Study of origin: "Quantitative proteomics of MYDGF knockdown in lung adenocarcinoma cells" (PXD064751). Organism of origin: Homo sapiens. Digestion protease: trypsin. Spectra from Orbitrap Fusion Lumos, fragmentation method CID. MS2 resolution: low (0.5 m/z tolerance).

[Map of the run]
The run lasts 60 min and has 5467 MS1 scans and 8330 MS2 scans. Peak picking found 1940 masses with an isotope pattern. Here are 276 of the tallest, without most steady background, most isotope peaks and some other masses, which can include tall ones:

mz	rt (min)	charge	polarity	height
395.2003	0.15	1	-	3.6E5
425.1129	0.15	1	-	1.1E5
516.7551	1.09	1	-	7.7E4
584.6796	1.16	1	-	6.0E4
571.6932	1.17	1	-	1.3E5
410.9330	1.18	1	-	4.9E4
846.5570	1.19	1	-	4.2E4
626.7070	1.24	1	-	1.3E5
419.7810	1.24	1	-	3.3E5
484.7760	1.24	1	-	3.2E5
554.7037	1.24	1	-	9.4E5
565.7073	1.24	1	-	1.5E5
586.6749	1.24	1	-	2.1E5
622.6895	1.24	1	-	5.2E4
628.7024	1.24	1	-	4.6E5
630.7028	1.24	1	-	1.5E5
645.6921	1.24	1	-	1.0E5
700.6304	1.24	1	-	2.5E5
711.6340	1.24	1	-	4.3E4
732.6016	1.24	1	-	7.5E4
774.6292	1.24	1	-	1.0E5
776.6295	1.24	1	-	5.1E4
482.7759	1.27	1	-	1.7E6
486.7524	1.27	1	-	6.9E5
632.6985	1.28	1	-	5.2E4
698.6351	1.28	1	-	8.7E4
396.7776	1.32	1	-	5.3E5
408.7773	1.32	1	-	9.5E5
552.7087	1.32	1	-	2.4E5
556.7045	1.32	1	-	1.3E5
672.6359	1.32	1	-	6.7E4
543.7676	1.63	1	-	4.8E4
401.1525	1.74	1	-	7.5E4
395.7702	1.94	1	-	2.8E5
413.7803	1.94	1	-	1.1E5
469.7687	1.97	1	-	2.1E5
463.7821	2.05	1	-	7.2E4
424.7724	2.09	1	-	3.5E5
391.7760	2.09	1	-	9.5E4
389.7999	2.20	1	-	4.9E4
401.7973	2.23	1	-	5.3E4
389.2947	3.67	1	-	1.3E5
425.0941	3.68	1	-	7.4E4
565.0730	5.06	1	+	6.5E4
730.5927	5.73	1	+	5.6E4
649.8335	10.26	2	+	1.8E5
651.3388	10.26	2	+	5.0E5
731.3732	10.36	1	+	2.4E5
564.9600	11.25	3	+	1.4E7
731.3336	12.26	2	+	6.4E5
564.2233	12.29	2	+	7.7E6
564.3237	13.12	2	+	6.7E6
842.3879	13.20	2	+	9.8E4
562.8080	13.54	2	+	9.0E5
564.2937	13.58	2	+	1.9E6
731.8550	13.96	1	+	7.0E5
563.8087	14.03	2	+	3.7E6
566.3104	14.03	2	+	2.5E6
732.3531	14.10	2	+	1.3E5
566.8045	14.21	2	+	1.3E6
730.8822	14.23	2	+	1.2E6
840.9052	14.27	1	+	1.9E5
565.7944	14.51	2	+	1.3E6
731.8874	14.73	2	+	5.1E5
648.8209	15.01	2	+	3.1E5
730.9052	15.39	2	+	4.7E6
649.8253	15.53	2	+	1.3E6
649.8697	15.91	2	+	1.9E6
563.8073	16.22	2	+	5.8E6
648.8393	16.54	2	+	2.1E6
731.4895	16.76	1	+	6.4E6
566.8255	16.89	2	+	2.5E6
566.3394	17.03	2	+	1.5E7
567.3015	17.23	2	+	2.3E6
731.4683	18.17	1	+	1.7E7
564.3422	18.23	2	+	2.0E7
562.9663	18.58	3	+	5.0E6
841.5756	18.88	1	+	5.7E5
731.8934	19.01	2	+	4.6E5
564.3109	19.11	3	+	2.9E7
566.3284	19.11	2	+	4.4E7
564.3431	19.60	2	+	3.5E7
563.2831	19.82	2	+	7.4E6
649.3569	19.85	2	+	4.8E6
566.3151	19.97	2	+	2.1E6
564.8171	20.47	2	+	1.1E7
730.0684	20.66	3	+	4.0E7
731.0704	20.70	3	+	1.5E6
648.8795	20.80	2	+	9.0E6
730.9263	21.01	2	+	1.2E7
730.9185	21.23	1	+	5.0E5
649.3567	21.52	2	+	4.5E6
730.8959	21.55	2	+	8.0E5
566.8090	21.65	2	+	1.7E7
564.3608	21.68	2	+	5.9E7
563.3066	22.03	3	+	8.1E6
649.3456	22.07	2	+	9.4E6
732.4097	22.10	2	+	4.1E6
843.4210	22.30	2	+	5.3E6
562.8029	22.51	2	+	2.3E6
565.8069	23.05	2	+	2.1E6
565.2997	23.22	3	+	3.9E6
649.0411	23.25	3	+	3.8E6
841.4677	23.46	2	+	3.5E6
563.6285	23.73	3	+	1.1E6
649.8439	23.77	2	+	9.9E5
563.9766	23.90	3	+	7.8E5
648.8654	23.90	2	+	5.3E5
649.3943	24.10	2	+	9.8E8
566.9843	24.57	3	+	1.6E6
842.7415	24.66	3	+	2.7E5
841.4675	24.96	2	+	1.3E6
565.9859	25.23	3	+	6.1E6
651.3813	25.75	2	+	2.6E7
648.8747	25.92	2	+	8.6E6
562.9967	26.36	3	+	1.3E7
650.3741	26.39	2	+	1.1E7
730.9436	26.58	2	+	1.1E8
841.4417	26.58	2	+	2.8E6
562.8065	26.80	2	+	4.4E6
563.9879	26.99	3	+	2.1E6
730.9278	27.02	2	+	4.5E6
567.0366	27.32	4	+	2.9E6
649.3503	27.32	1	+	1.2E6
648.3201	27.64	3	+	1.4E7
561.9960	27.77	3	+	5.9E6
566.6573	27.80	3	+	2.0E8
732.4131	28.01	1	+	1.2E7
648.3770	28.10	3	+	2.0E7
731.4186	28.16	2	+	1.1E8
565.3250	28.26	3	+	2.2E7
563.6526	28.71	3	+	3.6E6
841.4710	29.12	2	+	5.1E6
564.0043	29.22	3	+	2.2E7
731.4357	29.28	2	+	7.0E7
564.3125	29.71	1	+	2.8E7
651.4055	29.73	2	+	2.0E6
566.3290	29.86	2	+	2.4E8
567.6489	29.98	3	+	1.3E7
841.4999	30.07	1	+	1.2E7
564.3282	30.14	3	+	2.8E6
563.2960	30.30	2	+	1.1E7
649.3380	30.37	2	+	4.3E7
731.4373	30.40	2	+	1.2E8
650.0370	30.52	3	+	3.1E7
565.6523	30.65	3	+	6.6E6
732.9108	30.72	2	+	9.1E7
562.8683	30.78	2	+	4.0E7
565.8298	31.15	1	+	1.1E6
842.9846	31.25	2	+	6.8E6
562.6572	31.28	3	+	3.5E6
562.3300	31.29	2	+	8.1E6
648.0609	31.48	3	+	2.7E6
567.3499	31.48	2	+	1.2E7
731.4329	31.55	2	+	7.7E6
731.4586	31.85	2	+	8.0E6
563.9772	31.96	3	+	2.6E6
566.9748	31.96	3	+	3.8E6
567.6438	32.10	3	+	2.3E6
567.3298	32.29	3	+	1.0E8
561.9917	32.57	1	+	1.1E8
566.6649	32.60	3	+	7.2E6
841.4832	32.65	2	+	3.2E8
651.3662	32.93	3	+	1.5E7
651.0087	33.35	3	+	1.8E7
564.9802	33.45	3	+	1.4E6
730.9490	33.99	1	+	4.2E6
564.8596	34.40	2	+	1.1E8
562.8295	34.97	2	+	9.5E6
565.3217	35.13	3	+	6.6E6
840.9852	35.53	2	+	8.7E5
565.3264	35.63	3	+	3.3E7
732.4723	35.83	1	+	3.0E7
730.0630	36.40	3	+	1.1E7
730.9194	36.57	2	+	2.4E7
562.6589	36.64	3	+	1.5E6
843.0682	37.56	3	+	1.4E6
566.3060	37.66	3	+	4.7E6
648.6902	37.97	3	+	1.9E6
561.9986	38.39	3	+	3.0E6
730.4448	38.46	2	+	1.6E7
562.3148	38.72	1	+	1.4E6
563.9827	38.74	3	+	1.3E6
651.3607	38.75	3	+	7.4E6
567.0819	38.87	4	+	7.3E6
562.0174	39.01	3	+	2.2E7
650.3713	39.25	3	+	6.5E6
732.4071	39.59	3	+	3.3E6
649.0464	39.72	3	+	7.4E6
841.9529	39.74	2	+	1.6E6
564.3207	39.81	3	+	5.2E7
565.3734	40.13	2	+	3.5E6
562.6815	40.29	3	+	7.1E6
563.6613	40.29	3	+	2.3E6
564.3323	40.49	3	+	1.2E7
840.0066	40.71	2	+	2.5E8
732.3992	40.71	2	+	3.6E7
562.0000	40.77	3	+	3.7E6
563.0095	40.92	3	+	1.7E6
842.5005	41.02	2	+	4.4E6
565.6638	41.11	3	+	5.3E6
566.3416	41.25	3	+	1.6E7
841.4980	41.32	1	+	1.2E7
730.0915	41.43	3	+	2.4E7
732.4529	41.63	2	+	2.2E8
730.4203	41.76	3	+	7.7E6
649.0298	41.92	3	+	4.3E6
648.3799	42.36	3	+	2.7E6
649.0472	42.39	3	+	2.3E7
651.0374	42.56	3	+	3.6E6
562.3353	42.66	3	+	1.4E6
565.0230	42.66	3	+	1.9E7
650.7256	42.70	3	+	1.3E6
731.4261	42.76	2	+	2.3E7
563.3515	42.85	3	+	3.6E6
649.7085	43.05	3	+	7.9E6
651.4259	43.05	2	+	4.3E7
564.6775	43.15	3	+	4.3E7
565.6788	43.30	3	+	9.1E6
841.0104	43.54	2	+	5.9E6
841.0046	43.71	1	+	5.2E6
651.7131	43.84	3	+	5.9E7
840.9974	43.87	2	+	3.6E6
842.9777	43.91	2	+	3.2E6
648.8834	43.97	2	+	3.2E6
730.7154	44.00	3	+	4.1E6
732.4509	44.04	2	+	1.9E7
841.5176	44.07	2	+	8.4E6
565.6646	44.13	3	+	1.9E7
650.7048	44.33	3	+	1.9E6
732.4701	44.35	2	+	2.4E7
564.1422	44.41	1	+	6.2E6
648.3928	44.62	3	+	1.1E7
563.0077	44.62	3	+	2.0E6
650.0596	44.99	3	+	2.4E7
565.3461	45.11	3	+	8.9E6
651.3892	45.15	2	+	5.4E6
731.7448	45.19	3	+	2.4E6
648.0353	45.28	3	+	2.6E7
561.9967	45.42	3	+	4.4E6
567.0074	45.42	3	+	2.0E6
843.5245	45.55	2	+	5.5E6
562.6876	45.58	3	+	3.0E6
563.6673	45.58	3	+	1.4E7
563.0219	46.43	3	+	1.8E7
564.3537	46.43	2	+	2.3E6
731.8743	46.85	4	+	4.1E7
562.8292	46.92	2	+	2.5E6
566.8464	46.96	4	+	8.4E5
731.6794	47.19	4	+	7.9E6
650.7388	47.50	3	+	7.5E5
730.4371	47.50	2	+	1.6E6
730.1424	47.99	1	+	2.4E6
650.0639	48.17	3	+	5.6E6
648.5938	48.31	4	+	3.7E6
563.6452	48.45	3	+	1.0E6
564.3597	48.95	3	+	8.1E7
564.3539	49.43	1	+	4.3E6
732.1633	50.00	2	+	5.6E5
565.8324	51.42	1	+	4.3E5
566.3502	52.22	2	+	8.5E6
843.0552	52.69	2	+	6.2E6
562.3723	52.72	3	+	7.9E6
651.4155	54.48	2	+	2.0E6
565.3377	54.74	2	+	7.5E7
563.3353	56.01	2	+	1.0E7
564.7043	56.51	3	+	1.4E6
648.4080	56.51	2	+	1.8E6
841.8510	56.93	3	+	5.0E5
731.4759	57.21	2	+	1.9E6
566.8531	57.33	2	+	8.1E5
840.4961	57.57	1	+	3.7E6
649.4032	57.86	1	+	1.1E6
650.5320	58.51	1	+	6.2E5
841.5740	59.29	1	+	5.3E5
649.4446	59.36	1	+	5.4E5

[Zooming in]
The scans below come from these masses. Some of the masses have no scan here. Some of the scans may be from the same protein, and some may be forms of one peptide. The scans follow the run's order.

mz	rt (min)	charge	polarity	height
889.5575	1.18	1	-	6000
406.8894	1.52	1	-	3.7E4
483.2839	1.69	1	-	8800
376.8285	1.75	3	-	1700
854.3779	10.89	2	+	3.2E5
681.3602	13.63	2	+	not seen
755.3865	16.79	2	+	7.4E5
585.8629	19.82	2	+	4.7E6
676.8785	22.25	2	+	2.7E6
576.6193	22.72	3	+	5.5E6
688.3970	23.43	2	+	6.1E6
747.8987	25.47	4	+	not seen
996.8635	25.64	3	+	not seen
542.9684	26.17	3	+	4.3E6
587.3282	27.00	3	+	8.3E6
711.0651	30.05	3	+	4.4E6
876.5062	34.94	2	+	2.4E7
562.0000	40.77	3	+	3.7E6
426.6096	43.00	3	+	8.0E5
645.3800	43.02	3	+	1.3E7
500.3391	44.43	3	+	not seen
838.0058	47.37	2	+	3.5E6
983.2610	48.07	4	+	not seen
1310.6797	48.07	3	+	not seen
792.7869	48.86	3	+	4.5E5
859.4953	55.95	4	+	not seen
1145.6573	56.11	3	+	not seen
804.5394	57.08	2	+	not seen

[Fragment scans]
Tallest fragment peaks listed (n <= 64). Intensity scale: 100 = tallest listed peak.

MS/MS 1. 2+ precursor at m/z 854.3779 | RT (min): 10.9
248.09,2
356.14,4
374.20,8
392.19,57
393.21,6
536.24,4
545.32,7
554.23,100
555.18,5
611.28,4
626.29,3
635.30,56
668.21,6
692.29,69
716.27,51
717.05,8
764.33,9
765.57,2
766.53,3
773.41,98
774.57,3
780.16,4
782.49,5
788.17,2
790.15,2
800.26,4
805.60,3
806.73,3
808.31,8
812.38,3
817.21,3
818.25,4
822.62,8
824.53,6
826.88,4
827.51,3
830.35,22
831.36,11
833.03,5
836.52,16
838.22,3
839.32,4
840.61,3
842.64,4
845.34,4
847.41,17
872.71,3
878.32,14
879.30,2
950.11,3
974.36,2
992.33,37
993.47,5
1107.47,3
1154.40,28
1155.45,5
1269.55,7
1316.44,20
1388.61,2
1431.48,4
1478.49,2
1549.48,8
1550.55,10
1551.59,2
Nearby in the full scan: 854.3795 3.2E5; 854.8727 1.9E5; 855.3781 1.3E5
Candidates, best first: none found

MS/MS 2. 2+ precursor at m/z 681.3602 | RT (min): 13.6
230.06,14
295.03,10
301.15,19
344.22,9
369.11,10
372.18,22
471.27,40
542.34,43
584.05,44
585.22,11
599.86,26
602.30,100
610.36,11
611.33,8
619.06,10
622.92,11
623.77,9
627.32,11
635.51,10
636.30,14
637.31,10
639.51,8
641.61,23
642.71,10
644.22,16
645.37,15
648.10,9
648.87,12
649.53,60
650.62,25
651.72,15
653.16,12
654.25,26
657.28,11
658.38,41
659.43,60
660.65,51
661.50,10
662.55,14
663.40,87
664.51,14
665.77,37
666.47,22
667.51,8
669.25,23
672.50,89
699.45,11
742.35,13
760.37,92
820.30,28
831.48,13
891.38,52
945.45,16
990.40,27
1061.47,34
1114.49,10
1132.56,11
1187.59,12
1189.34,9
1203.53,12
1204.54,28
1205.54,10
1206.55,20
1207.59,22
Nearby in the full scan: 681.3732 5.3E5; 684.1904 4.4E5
Candidates, best first:
  [TMT6plex]-AAVAW[Dioxidation]ANQNR, probability 90%
From: Enhancer of mRNA-decapping protein 3 (EDC3, Q96F86)
Annotated peaks:
m/z 301.15: b1
m/z 344.22: a2
m/z 372.18: b2
m/z 471.27: b3
m/z 542.34: b4
m/z 602.30: y5
m/z 672.50: p-H2O++
m/z 742.35: b5-H2O
m/z 760.37: b5
m/z 820.30: y6
m/z 831.48: b6
m/z 891.38: y7
m/z 945.45: b7
m/z 990.40: y8
m/z 1061.47: y9
m/z 1187.59: b9

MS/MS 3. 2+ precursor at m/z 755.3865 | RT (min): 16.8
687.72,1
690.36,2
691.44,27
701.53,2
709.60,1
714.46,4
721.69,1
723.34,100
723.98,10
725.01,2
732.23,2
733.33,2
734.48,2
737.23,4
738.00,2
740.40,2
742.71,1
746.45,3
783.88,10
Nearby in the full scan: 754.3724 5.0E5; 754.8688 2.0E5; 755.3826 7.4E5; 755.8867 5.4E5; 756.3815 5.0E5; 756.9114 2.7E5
Candidates, best first:
  [TMT6plex]-M[Oxidation]NSLEM[Oxidation]TPAVR, probability 60%
From: Heme oxygenase 1 (HMOX1, P09601), if the peptide is right
Annotated peaks:
m/z 691.44: b4
m/z 746.45: p-H2O++

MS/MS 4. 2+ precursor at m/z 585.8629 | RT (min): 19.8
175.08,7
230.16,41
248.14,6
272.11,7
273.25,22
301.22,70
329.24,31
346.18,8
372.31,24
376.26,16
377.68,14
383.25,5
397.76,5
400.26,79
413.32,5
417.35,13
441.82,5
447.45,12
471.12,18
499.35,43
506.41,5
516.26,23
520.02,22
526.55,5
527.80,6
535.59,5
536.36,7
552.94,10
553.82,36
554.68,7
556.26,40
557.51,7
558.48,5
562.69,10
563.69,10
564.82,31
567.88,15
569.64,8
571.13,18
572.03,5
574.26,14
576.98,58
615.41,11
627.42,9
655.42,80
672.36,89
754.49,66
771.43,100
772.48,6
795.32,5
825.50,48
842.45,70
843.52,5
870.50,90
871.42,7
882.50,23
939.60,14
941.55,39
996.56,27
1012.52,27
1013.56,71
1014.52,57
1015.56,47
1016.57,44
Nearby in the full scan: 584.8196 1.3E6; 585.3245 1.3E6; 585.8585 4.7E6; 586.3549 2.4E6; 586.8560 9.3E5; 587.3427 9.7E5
Candidates, best first:
  [TMT6plex]-AVVGVVAGGGR, probability 99%
From: Large ribosomal subunit protein uL2 (RPL8, P62917)
Annotated peaks:
m/z 175.08: y1
m/z 272.11: y3-NH3
m/z 273.25: a1
m/z 301.22: b1
m/z 346.18: y4
m/z 372.31: a2
m/z 383.25: b2-NH3
m/z 400.26: b2
m/z 417.35: y5
m/z 499.35: b3
m/z 516.26: y6
m/z 556.26: b4
m/z 576.98: p-H2O++
m/z 615.41: y7
m/z 627.42: a5
m/z 655.42: b5
m/z 672.36: y8
m/z 754.49: b6
m/z 771.43: y9
m/z 772.48: y9 M+1
m/z 825.50: b7
m/z 870.50: y10
m/z 871.42: y10 M+1
m/z 882.50: b8
m/z 939.60: b9
m/z 996.56: b10

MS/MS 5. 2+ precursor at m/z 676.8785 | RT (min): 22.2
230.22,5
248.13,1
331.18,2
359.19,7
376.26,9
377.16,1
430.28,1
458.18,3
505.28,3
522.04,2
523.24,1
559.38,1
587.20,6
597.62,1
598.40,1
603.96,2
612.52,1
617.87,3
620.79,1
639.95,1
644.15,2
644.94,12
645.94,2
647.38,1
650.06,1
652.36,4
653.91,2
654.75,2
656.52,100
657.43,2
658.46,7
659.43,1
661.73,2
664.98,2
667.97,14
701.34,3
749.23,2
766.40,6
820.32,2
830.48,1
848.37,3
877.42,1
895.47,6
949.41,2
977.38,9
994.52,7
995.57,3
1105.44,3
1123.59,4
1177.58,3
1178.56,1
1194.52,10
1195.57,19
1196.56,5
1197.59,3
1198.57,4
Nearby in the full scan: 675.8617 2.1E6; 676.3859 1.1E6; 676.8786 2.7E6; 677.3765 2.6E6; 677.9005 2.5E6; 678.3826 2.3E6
Candidates, best first:
  [TMT6plex]-EVENFEK[TMT6plex], probability 99%
From: LINE-1 retrotransposable element ORF1 protein (L1RE1, Q9UN81) (or a close relative)
Annotated peaks:
m/z 376.26: y1
m/z 377.16: y1 M+1
m/z 458.18: b2
m/z 505.28: y2
m/z 587.20: b3
m/z 652.36: y3
m/z 667.97: p-H2O++
m/z 701.34: b4
m/z 766.40: y4
m/z 820.32: a5
m/z 848.37: b5
m/z 895.47: y5
m/z 949.41: a6
m/z 977.38: b6
m/z 994.52: y6
m/z 995.57: y6 M+1

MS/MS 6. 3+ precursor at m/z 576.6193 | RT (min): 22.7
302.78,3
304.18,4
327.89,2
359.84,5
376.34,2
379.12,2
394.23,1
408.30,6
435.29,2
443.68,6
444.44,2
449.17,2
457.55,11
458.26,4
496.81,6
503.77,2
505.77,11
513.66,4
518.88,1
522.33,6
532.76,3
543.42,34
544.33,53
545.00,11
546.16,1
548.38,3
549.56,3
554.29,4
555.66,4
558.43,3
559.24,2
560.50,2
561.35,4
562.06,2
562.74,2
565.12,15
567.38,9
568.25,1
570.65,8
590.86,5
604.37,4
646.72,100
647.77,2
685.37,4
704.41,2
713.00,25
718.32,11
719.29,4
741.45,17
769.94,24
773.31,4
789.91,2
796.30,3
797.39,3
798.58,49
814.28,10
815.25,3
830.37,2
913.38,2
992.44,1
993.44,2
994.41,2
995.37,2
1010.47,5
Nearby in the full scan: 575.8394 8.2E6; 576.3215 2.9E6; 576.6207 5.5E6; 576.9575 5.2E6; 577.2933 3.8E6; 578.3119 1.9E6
Candidates, best first:
  [TMT6plex]-GVAM[Oxidation]NPVEHPFGGGN, probability 99%
From: Large ribosomal subunit protein uL2 (RPL8, P62917)
Annotated peaks:
m/z 304.18: y4
m/z 457.55: y9++ or b7++
m/z 505.77: y10++
m/z 522.33: b8++
m/z 548.38: y6
m/z 562.74: y11++
m/z 590.86: b9++
m/z 604.37: b4
m/z 685.37: y7
m/z 713.00: b11++
m/z 718.32: b5
m/z 719.29: b5 M+1
m/z 741.45: b12++
m/z 769.94: b13++
m/z 798.58: b14++
m/z 814.28: y8
m/z 1010.47: y10

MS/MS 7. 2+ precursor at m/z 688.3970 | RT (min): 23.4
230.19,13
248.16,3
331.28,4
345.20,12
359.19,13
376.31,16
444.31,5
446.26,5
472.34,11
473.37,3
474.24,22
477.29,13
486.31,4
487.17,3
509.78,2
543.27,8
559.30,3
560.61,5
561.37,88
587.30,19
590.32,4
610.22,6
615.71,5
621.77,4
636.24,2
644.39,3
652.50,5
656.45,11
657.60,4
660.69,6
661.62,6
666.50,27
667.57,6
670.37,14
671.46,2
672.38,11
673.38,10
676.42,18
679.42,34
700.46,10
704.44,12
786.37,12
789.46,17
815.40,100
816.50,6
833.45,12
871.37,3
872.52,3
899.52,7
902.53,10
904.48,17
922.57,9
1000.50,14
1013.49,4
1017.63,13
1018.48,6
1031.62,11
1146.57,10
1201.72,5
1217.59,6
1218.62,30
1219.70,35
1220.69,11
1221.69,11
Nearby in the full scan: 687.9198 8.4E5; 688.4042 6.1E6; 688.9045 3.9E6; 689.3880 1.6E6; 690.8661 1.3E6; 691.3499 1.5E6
Candidates, best first:
  [TMT6plex]-DEILDGQK[TMT6plex], probability 99%
From: Activating signal cointegrator 1 (TRIP4, Q15650)
Annotated peaks:
m/z 345.20: b1
m/z 359.19: y1-NH3
m/z 376.31: y1
m/z 446.26: a2
m/z 474.24: b2
m/z 486.31: y2-H2O
m/z 543.27: y3-H2O
m/z 559.30: a3
m/z 561.37: y3
m/z 587.30: b3
m/z 672.38: a4
m/z 676.42: y4
m/z 679.42: p-H2O++
m/z 700.46: b4
m/z 789.46: y5
m/z 815.40: b5
m/z 816.50: b5 M+1
m/z 902.53: y6
m/z 1000.50: b7
m/z 1031.62: y7

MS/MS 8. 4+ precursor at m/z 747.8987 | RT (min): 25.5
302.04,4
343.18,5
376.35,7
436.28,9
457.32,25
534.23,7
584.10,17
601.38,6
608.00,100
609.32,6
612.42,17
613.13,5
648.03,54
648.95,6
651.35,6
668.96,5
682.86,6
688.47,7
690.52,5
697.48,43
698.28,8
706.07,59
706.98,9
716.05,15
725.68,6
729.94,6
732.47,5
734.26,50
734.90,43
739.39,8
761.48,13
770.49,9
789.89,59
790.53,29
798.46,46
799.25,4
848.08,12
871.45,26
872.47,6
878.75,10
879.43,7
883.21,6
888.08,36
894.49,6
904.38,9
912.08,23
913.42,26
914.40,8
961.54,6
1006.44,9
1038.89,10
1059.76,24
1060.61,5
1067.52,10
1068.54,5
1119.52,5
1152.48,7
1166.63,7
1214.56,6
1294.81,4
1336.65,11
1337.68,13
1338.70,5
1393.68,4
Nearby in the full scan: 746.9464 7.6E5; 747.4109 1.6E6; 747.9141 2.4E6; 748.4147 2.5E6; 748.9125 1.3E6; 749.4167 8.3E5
Candidates, best first:
  [TMT6plex]-AVQGGGATPVVGAVQGPVPGM[Oxidation]PPM[Oxidation]TQAPR, probability 90%
From: U1 small nuclear ribonucleoprotein A (SNRPA, P09012)
Annotated peaks:
m/z 343.18: y3
m/z 436.28: b8++
m/z 457.32: y8++
m/z 584.10: b11++
m/z 608.00: y11++
m/z 612.42: b12++
m/z 648.03: b13++
m/z 688.47: b14-H2O++
m/z 697.48: b14++
m/z 706.07: y13++
m/z 734.26: y14++
m/z 761.48: b15++
m/z 770.49: b7
m/z 789.89: b16++
m/z 798.46: y15++
m/z 848.08: y16++
m/z 871.45: b8
m/z 872.47: b8 M+1
m/z 888.08: b18++
m/z 912.08: y18++
m/z 913.42: y8
m/z 914.40: y8 M+1
m/z 961.54: y19++
m/z 1038.89: b21++
m/z 1059.76: y21++
m/z 1067.52: b10
m/z 1068.54: b10 M+1
m/z 1166.63: b11
m/z 1214.56: y11
m/z 1294.81: b13

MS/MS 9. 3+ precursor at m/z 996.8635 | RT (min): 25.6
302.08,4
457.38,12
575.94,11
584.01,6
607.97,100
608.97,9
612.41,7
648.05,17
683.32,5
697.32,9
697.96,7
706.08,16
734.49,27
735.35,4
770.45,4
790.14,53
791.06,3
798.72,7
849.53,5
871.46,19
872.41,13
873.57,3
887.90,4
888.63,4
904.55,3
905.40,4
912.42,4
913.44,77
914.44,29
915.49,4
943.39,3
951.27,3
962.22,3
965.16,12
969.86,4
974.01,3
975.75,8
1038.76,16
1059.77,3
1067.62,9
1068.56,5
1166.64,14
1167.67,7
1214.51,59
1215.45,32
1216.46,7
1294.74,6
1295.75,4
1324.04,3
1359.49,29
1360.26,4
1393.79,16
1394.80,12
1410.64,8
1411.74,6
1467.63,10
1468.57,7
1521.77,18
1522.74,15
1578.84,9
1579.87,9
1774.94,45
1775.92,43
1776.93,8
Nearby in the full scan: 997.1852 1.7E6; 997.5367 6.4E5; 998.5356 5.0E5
Same neutral mass as scan 8, in a different charge state and at about the same time. Shared peaks include scan 8's y8, y8++, y11, y11++, y13++, y14++, y18++ and y21++.
Candidates, best first:
  [TMT6plex]-AVQGGGATPVVGAVQGPVPGM[Oxidation]PPM[Oxidation]TQAPR, probability 90%
From: U1 small nuclear ribonucleoprotein A (SNRPA, P09012)
Annotated peaks:
m/z 457.38: y8++
m/z 607.97: y11++
m/z 648.05: b13++
m/z 697.32: b14++
m/z 706.08: y13++
m/z 734.49: y14++
m/z 770.45: b7
m/z 790.14: b16++
m/z 871.46: b8
m/z 872.41: b8 M+1
m/z 887.90: b18++
m/z 912.42: y18++
m/z 913.44: y8
m/z 914.44: y8 M+1
m/z 965.16: b20++
m/z 1038.76: b21++
m/z 1059.77: y21++
m/z 1067.62: b10
m/z 1068.56: b10 M+1
m/z 1166.64: b11
m/z 1167.67: b11 M+1
m/z 1214.51: y11
m/z 1215.45: y11 M+1
m/z 1294.74: b13
m/z 1295.75: b13 M+1
m/z 1359.49: b27++
m/z 1393.79: b14
m/z 1394.80: b14 M+1
m/z 1410.64: y13
m/z 1411.74: y13 M+1
m/z 1467.63: y14
m/z 1468.57: y14 M+1
m/z 1521.77: b15
m/z 1522.74: b15 M+1
m/z 1578.84: b16
m/z 1579.87: b16 M+1
m/z 1774.94: b18
m/z 1775.92: b18 M+1

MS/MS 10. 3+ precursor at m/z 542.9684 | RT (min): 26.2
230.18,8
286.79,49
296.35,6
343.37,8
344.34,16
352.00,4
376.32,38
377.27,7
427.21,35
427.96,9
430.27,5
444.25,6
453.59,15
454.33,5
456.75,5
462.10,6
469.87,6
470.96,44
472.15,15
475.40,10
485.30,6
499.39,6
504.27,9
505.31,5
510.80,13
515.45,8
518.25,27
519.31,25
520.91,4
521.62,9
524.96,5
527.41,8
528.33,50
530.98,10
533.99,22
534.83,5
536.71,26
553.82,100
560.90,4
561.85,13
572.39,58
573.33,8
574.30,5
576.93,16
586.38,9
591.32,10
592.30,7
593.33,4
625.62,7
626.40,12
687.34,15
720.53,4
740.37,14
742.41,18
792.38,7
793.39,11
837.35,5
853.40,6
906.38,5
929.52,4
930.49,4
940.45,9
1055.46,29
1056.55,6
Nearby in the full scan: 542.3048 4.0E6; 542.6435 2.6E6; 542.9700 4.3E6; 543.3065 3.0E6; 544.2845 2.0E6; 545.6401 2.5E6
Candidates, best first:
  [TMT6plex]-AYEM[Oxidation]LSDPVK[TMT6plex], probability 99%
From: DnaJ homolog subfamily C member 2 (DNAJC2, Q99543)
Annotated peaks:
m/z 286.79: y3++
m/z 344.34: y4++
m/z 376.32: y1
m/z 377.27: y1 M+1
m/z 427.21: b5++
m/z 444.25: y6++
m/z 470.96: b6++
m/z 475.40: y2
m/z 518.25: y7++
m/z 528.33: b7++
m/z 572.39: y3
m/z 573.33: y3 M+1
m/z 576.93: b8++
m/z 593.33: b3
m/z 626.40: b9++
m/z 687.34: y4
m/z 740.37: b4
m/z 853.40: b5
m/z 940.45: b6
m/z 1055.46: b7
m/z 1056.55: b7 M+1

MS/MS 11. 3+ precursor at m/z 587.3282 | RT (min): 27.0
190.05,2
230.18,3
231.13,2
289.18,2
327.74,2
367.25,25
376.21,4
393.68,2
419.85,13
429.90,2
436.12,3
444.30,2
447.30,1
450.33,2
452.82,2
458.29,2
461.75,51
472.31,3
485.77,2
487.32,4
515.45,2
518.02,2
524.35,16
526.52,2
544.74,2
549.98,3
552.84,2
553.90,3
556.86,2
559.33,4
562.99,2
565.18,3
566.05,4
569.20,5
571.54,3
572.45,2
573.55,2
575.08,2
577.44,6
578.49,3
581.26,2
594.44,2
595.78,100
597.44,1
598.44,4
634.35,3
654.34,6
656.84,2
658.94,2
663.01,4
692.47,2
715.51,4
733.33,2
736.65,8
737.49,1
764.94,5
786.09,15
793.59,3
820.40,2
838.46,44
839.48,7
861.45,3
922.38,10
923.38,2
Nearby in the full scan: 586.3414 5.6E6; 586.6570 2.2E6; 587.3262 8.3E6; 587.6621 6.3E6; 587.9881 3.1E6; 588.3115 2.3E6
Candidates, best first:
  [Acetyl]-M[Oxidation]VM[Oxidation]EK[TMT6plex]PSPLLVGR, probability 99%
From: Ras GTPase-activating protein-binding protein 1 (G3BP1, Q13283) (or a close relative)
Annotated peaks:
m/z 289.18: b2
m/z 419.85: y8++
m/z 436.12: b3
m/z 461.75: b5++
m/z 524.35: y12+++
m/z 553.90: b7++
m/z 565.18: b4
m/z 598.44: y9++
m/z 654.34: y6
m/z 663.01: y10++
m/z 715.51: b10++
m/z 736.65: y11++
m/z 764.94: b11++
m/z 786.09: y12++
m/z 793.59: b12++
m/z 838.46: y8
m/z 839.48: y8 M+1
m/z 922.38: b5
m/z 923.38: b5 M+1

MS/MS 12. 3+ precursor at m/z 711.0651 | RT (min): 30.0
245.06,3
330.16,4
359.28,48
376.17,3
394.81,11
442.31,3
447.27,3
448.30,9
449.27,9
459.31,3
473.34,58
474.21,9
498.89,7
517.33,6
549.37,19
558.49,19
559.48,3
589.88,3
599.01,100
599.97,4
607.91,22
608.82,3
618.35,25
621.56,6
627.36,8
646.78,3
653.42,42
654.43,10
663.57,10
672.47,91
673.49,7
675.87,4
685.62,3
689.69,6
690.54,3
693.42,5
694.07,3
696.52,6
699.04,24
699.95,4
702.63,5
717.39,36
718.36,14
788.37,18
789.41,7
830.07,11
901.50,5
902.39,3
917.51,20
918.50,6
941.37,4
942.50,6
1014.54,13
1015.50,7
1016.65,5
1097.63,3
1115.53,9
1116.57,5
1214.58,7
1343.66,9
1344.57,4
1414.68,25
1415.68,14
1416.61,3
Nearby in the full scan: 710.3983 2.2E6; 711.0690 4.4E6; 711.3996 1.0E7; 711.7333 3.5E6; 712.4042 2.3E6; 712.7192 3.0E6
Candidates, best first:
  [TMT6plex]-SLSPEGTLTVEAPM[Oxidation]PK[TMT6plex], probability 95%
From: Heat shock protein beta-1 (HSPB1, P04792)
Annotated peaks:
m/z 359.28: y4++
m/z 376.17: y1
m/z 394.81: y5++
m/z 459.31: y6++
m/z 473.34: y2
m/z 474.21: y2 M+1
m/z 498.89: b8-H2O++
m/z 517.33: b3
m/z 549.37: b9-H2O++
m/z 558.49: b9++
m/z 599.01: b10-H2O++
m/z 607.91: b10++
m/z 663.57: b11-H2O++
m/z 672.47: b11++
m/z 699.04: b12-H2O++
m/z 717.39: y4
m/z 718.36: y4 M+1
m/z 788.37: y5
m/z 789.41: y5 M+1
m/z 830.07: b14++
m/z 901.50: b7
m/z 902.39: b7 M+1
m/z 917.51: y6
m/z 918.50: y6 M+1
m/z 1014.54: b8
m/z 1015.50: b8 M+1
m/z 1097.63: b9-H2O
m/z 1115.53: b9
m/z 1116.57: b9 M+1
m/z 1214.58: b10
m/z 1343.66: b11
m/z 1344.57: b11 M+1
m/z 1414.68: b12
m/z 1415.68: b12 M+1

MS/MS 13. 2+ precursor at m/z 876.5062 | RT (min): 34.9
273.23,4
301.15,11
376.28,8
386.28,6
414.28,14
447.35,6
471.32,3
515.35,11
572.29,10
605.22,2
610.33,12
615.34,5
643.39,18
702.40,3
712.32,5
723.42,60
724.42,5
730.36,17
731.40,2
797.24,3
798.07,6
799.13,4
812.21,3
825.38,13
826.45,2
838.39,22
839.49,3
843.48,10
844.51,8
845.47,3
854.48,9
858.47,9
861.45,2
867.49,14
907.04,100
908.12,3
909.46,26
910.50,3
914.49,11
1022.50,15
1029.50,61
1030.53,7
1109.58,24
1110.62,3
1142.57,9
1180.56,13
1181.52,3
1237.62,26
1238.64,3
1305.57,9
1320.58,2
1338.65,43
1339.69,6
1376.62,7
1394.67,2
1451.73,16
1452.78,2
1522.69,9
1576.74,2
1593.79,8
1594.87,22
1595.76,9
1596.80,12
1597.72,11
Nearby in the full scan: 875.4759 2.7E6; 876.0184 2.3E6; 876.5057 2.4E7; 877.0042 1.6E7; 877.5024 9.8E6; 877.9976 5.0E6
Candidates, best first:
  [TMT6plex]-AITGASLADIM[Dioxidation]AK[TMT6plex], probability 90%
From: Large ribosomal subunit protein eL24 (RPL24, P83731)
Annotated peaks:
m/z 273.23: a1
m/z 301.15: b1
m/z 376.28: y1
m/z 386.28: a2
m/z 414.28: b2
m/z 447.35: y2
m/z 515.35: b3
m/z 572.29: b4
m/z 610.33: y3
m/z 615.34: a5
m/z 643.39: b5
m/z 702.40: a6
m/z 712.32: b6-H2O
m/z 723.42: y4
m/z 724.42: y4 M+1
m/z 730.36: b6
m/z 731.40: b6 M+1
m/z 825.38: b7-H2O
m/z 838.39: y5
m/z 839.49: y5 M+1
m/z 843.48: b7
m/z 867.49: p-H2O++
m/z 909.46: y6
m/z 910.50: y6 M+1
m/z 914.49: b8
m/z 1022.50: y7
m/z 1029.50: b9
m/z 1030.53: b9 M+1
m/z 1109.58: y8
m/z 1110.62: y8 M+1
m/z 1142.57: b10
m/z 1180.56: y9
m/z 1181.52: y9 M+1
m/z 1237.62: y10
m/z 1238.64: y10 M+1
m/z 1305.57: b11
m/z 1320.58: y11-H2O
m/z 1338.65: y11
m/z 1339.69: y11 M+1
m/z 1376.62: b12
m/z 1451.73: y12
m/z 1452.78: y12 M+1

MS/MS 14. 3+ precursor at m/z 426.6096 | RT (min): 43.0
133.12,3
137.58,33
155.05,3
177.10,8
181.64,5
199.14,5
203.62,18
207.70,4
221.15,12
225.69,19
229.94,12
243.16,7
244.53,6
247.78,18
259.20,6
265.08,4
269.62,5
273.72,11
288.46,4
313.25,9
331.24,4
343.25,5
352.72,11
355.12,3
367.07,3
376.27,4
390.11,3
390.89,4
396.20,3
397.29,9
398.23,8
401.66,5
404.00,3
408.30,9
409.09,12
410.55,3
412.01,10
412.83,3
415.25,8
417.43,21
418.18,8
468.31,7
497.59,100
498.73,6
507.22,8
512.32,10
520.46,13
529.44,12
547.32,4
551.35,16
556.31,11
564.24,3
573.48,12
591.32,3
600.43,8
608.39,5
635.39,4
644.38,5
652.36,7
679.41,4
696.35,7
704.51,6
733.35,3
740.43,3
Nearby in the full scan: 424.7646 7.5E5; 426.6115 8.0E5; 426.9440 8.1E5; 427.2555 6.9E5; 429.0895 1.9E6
Candidates, best first: no peptide assigned

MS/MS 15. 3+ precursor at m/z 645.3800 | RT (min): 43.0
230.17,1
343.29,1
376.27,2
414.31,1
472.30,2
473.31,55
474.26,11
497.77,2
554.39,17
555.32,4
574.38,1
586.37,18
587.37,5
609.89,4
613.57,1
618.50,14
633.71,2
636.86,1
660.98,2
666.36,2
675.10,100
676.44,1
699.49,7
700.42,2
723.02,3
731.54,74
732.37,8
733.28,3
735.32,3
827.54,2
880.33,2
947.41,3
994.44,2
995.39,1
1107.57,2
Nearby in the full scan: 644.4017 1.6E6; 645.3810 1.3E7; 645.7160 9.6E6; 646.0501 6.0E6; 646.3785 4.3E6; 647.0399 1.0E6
Candidates, best first:
  [TMT6plex]-NM[Oxidation]LQ[Deamidated]FNLQILPK[TMT6plex], probability 50%
  [TMT6plex]-NM[Oxidation]LQFN[Deamidated]LQILPK[TMT6plex], probability 30%
  [TMT6plex]-N[Deamidated]M[Oxidation]LQFNLQILPK[TMT6plex], probability 15%
From: Eukaryotic translation initiation factor 3 subunit D (EIF3D, O15371)
Annotated peaks (top candidate):
m/z 376.27: y1
m/z 473.31: y2
m/z 474.26: y2 M+1
m/z 554.39: b7++
m/z 586.37: y3
m/z 618.50: b8++
m/z 675.10: b9++
m/z 699.49: y4
m/z 700.42: y4 M+1
m/z 731.54: b10++
m/z 827.54: y5
m/z 994.44: b6
m/z 995.39: b6 M+1
m/z 1107.57: b7

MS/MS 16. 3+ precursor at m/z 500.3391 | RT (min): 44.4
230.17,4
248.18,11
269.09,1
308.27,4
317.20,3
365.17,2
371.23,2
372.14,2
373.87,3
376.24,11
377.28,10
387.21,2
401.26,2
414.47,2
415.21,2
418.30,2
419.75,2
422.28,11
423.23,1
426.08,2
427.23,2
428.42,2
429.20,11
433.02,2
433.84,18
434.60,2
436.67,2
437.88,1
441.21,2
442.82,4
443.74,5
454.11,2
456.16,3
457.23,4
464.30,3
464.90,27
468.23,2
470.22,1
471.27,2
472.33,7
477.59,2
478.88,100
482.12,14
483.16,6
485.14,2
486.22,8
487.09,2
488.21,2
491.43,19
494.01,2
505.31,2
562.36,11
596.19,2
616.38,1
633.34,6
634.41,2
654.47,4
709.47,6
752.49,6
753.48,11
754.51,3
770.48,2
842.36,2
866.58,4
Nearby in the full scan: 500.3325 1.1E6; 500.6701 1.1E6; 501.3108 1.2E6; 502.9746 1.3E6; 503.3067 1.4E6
Candidates, best first:
  [TMT6plex]-ILVVVLQEK[TMT6plex], probability 90%
From: BCAS3 microtubule associated cell migration factor (BCAS3, Q9H6U6)
Annotated peaks:
m/z 317.20: y3++
m/z 373.87: y4++
m/z 376.24: y1
m/z 433.84: b6++
m/z 505.31: y2
m/z 562.36: b8++
m/z 633.34: y3
m/z 634.41: y3 M+1
m/z 654.47: b4
m/z 753.48: b5
m/z 754.51: b5 M+1
m/z 866.58: b6

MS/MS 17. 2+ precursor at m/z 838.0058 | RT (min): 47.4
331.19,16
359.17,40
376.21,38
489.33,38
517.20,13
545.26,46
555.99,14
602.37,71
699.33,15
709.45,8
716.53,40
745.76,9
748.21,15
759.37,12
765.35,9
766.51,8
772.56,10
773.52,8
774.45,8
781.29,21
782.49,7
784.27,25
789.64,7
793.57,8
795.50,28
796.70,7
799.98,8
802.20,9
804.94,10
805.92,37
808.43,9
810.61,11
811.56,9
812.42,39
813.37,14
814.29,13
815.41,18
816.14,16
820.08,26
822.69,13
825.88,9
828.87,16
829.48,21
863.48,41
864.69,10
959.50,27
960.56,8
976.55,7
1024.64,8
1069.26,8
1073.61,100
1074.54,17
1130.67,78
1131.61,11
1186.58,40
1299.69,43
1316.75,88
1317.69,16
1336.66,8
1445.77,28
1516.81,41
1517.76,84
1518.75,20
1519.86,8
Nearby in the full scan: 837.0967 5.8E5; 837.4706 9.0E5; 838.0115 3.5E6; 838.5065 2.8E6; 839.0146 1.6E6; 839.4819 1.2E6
Candidates, best first:
  [TMT6plex]-EWGPIFNILK[TMT6plex], probability 99%
From: LINE-1 retrotransposable element ORF1 protein (L1RE1, Q9UN81)
Annotated peaks:
m/z 331.19: a1
m/z 359.17: b1
m/z 376.21: y1
m/z 489.33: y2
m/z 517.20: a2
m/z 545.26: b2
m/z 602.37: y3
m/z 699.33: b4
m/z 716.53: y4
m/z 812.42: b5
m/z 813.37: b5 M+1
m/z 828.87: p-H2O++
m/z 863.48: y5
m/z 959.50: b6
m/z 960.56: b6 M+1
m/z 976.55: y6
m/z 1073.61: y7
m/z 1074.54: y7 M+1
m/z 1130.67: y8
m/z 1131.61: y8 M+1
m/z 1186.58: b8
m/z 1299.69: b9
m/z 1316.75: y9
m/z 1317.69: y9 M+1

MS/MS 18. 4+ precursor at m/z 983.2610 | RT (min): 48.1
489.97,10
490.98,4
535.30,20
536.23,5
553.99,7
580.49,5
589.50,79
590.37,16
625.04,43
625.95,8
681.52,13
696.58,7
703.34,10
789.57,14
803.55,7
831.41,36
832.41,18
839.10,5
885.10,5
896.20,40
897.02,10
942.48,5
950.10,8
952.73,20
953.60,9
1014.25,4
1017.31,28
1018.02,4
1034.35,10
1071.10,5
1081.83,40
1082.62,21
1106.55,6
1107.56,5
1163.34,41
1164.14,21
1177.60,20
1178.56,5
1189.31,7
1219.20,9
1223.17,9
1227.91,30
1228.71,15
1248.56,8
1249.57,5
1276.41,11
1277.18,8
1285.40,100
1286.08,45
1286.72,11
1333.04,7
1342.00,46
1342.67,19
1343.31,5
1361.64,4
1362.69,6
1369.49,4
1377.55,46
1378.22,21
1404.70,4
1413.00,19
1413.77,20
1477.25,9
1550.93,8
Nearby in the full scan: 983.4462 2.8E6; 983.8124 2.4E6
Candidates, best first:
  [TMT6plex]-GFTPAQFQAALDEYEELNVWQVNASRTRITFV, probability 99%
From: DNA replication licensing factor MCM7 (MCM7, P33993)
Annotated peaks:
m/z 535.30: b3
m/z 536.23: b3 M+1
m/z 589.50: b9++
m/z 625.04: b10++
m/z 681.52: b11++
m/z 696.58: y12++
m/z 703.34: b5
m/z 789.57: y13++
m/z 831.41: b6
m/z 832.41: b6 M+1
m/z 839.10: y14++
m/z 896.20: y15++
m/z 942.48: y24+++
m/z 952.73: y16++
m/z 1014.25: b16++
m/z 1017.31: y17++
m/z 1081.83: y18++
m/z 1106.55: b8
m/z 1107.56: b8 M+1
m/z 1163.34: y19++
m/z 1177.60: b9
m/z 1178.56: b9 M+1
m/z 1227.91: y20++
m/z 1248.56: b10
m/z 1249.57: b10 M+1
m/z 1285.40: y21++
m/z 1342.00: y22++
m/z 1361.64: b11
m/z 1377.55: y23++
m/z 1413.00: y24++

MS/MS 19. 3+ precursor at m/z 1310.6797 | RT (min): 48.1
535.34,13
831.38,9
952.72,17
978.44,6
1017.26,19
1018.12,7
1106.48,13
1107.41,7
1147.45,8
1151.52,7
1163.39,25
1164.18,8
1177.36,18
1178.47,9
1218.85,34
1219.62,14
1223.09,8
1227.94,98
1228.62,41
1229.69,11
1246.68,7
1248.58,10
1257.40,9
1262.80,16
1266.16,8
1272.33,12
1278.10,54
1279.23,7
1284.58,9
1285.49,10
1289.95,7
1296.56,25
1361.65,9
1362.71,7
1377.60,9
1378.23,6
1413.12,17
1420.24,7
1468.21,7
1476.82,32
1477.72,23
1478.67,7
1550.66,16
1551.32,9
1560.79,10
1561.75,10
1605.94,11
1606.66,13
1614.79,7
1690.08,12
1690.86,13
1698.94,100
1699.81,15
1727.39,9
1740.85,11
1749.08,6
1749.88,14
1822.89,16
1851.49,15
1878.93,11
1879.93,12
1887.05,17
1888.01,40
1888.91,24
Same neutral mass as scan 18, in a different charge state and at about the same time. Recurring here: that scan's b11, y16++, y17++, y19++, y20++, y21++, y23++ and y24++.
Candidates, best first:
  [TMT6plex]-GFTPAQFQAALDEYEELNVWQVNASRTRITFV, probability 90%
From: DNA replication licensing factor MCM7 (MCM7, P33993)
Annotated peaks:
m/z 535.34: b3
m/z 831.38: b6
m/z 952.72: y16++
m/z 978.44: b7
m/z 1017.26: y17++
m/z 1106.48: b8
m/z 1107.41: b8 M+1
m/z 1147.45: y10-NH3
m/z 1151.52: b28+++
m/z 1163.39: y19++
m/z 1177.36: b9 or b19++
m/z 1227.94: y20++
m/z 1246.68: y11-NH3
m/z 1248.58: b10
m/z 1285.49: y21++
m/z 1361.65: b11
m/z 1362.71: b11 M+1
m/z 1377.60: y23++
m/z 1413.12: y24++
m/z 1476.82: y25++ or b12
m/z 1550.66: y26++
m/z 1560.79: y13-NH3
m/z 1561.75: y13-NH3 M+1
m/z 1614.79: y27++
m/z 1749.08: y30++
m/z 1822.89: y31++

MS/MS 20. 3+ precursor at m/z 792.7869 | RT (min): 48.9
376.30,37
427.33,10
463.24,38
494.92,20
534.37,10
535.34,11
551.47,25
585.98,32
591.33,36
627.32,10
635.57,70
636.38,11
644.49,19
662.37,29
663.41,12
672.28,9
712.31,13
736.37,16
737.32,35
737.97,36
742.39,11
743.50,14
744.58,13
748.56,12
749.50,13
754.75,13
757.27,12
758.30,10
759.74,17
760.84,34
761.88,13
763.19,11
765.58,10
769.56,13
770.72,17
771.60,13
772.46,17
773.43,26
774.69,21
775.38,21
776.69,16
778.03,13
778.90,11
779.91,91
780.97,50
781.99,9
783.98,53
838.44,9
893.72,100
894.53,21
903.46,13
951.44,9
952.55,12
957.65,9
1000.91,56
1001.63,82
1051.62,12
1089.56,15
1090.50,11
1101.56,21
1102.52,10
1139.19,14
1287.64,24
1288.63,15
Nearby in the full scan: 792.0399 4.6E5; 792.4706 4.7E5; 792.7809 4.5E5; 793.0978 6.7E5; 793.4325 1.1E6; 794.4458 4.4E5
Candidates, best first:
  [TMT6plex]-M[Oxidation]ELQQLISVWIQAQSK[TMT6plex], probability 99%
From: Alpha-catulin (CTNNAL1, Q9UBT7)
Annotated peaks:
m/z 376.30: y1
m/z 463.24: y2
m/z 585.98: b8-H2O++ or y8-H2O++
m/z 591.33: y3
m/z 635.57: b9-H2O++
m/z 644.49: b9++
m/z 662.37: y4
m/z 663.41: y4 M+1
m/z 737.32: b10++
m/z 773.43: y5-NH3
m/z 893.72: b13++
m/z 903.46: y6
m/z 957.65: b14++
m/z 1000.91: b15++ or y15++
m/z 1089.56: y7
m/z 1090.50: y7 M+1
m/z 1101.56: b7
m/z 1102.52: b7 M+1
m/z 1287.64: b9
m/z 1288.63: b9 M+1

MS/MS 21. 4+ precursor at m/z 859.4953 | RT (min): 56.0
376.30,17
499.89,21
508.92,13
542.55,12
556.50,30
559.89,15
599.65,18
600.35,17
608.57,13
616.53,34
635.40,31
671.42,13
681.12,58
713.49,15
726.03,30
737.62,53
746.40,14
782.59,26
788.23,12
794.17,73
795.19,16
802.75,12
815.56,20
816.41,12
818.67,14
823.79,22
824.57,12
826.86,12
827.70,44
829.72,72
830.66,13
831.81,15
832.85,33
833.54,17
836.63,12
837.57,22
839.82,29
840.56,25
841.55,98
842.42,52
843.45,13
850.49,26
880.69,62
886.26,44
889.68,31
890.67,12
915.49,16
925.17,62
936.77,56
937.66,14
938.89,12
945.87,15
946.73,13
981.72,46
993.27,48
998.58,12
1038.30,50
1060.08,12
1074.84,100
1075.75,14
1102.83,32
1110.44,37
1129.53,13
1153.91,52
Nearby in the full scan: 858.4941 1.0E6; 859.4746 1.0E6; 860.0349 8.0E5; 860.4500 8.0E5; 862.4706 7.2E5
Candidates, best first:
  [TMT6plex]-GGVEDEVTLSAYITIALLEIPLTVTHPVVR, probability 99%
From: Alpha-2-macroglobulin (A2M, P01023)
Annotated peaks:
m/z 559.89: y10++
m/z 616.53: y11++
m/z 681.12: y12++
m/z 737.62: y13++
m/z 794.17: y14++
m/z 829.72: y15++
m/z 880.69: b15-H2O++
m/z 886.26: y16++
m/z 889.68: b15++
m/z 915.49: b7
m/z 925.17: b16++
m/z 936.77: y17++
m/z 981.72: b17++
m/z 993.27: y18++
m/z 998.58: b8-H2O or y27+++
m/z 1038.30: b18++
m/z 1074.84: y19++
m/z 1102.83: b19++
m/z 1110.44: y20++
m/z 1129.53: b9
m/z 1153.91: y21++

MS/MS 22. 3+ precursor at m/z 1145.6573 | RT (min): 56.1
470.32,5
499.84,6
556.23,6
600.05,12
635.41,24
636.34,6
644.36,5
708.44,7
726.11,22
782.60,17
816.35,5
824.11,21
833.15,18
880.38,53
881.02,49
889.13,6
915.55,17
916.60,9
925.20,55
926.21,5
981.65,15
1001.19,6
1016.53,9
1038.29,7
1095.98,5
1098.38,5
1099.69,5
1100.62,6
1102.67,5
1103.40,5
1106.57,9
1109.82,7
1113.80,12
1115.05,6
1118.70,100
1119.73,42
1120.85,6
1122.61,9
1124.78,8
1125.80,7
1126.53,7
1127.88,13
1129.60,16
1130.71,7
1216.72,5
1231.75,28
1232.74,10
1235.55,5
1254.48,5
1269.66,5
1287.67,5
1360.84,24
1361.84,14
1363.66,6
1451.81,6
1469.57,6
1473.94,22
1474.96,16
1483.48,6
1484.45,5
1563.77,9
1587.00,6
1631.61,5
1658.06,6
The same neutral mass as scan 21, in a different charge state and at about the same time. Recurring here: that scan's b7, b9, b16++, b17++, b18++ and b19++.
Candidates, best first:
  [TMT6plex]-GGVEDEVTLSAYITIALLEIPLTVTHPVVR, probability 99%
From: Alpha-2-macroglobulin (A2M, P01023)
Annotated peaks:
m/z 470.32: y4
m/z 708.44: y6
m/z 726.11: b12++
m/z 782.60: b13++
m/z 816.35: b6
m/z 833.15: b14++
m/z 880.38: b15-H2O++
m/z 915.55: b7
m/z 916.60: b7 M+1
m/z 925.20: b16++
m/z 981.65: b17++
m/z 1016.53: b8
m/z 1038.29: b18++
m/z 1100.62: y10-H2O
m/z 1102.67: b19++
m/z 1118.70: y10
m/z 1119.73: y10 M+1
m/z 1129.60: b9
m/z 1130.71: b9 M+1
m/z 1216.72: b10
m/z 1231.75: y11
m/z 1232.74: y11 M+1
m/z 1269.66: b11-H2O
m/z 1287.67: b11
m/z 1360.84: y12
m/z 1361.84: y12 M+1
m/z 1473.94: y13
m/z 1474.96: y13 M+1
m/z 1483.48: b26++
m/z 1563.77: b13
m/z 1587.00: y14
m/z 1658.06: y15

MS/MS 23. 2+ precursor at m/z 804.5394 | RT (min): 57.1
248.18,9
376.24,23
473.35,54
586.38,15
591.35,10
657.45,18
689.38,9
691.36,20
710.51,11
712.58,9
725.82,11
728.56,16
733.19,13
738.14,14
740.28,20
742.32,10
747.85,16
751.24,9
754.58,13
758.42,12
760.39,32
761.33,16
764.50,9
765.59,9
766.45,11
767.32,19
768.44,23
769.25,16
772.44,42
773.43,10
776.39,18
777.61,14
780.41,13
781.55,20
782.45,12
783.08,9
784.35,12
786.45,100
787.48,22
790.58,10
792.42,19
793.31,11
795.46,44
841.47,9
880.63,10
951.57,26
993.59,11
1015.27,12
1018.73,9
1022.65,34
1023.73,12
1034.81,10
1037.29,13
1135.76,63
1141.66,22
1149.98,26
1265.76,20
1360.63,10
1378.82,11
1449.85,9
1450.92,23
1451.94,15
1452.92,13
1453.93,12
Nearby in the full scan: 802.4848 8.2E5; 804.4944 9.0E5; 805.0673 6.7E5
Candidates, best first: none found

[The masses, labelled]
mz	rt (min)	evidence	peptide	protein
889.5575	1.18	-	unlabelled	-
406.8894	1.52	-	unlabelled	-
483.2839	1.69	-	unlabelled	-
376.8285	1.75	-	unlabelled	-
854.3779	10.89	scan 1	unlabelled	-
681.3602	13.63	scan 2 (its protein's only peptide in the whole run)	[TMT6plex]-AAVAW[Dioxidation]ANQNR	EDC3 (rests on one peptide)
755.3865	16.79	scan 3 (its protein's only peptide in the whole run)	[TMT6plex]-M[Oxidation]NSLEM[Oxidation]TPAVR (uncertain)	HMOX1, if the peptide is right (rests on one peptide)
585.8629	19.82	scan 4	[TMT6plex]-AVVGVVAGGGR	RPL8
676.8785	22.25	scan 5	[TMT6plex]-EVENFEK[TMT6plex]	L1RE1 (or a close relative)
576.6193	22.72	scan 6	[TMT6plex]-GVAM[Oxidation]NPVEHPFGGGN	RPL8
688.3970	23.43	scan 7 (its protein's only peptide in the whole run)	[TMT6plex]-DEILDGQK[TMT6plex]	TRIP4 (rests on one peptide)
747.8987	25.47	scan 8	[TMT6plex]-AVQGGGATPVVGAVQGPVPGM[Oxidation]PPM[Oxidation]TQAPR	SNRPA
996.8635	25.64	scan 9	[TMT6plex]-AVQGGGATPVVGAVQGPVPGM[Oxidation]PPM[Oxidation]TQAPR	SNRPA
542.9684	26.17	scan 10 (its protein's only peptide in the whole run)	[TMT6plex]-AYEM[Oxidation]LSDPVK[TMT6plex]	DNAJC2 (rests on one peptide)
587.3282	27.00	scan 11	[Acetyl]-M[Oxidation]VM[Oxidation]EK[TMT6plex]PSPLLVGR	G3BP1 (or a close relative)
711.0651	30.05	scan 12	[TMT6plex]-SLSPEGTLTVEAPM[Oxidation]PK[TMT6plex]	HSPB1
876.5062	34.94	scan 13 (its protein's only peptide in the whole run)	[TMT6plex]-AITGASLADIM[Dioxidation]AK[TMT6plex]	RPL24 (rests on one peptide)
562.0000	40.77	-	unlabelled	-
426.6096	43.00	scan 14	unlabelled	-
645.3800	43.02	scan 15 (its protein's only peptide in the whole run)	[TMT6plex]-NM[Oxidation]LQ[Deamidated]FNLQILPK[TMT6plex] (site uncertain)	EIF3D (rests on one peptide)
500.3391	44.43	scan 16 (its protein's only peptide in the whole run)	[TMT6plex]-ILVVVLQEK[TMT6plex]	BCAS3 (rests on one peptide)
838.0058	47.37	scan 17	[TMT6plex]-EWGPIFNILK[TMT6plex]	L1RE1
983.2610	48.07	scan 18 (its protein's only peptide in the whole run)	[TMT6plex]-GFTPAQFQAALDEYEELNVWQVNASRTRITFV	MCM7 (rests on one peptide)
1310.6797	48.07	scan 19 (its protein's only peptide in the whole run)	[TMT6plex]-GFTPAQFQAALDEYEELNVWQVNASRTRITFV	MCM7 (rests on one peptide)
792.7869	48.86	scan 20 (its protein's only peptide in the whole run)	[TMT6plex]-M[Oxidation]ELQQLISVWIQAQSK[TMT6plex]	CTNNAL1 (rests on one peptide)
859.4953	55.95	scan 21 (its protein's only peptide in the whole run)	[TMT6plex]-GGVEDEVTLSAYITIALLEIPLTVTHPVVR	A2M (rests on one peptide)
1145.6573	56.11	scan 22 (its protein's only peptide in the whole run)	[TMT6plex]-GGVEDEVTLSAYITIALLEIPLTVTHPVVR	A2M (rests on one peptide)
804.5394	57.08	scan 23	unlabelled	-

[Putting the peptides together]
- Scans 4 and 6: 2 peptides of Large ribosomal subunit protein uL2 (RPL8, P62917). These scans cover residues 164-174 and 201-215 of its 257 residues.
- Scans 5 and 17: 2 peptides of LINE-1 retrotransposable element ORF1 protein (L1RE1, Q9UN81). These scans cover residues 65-71 and 263-272 of its 338 residues. 1 of the peptides could also come from a close relative.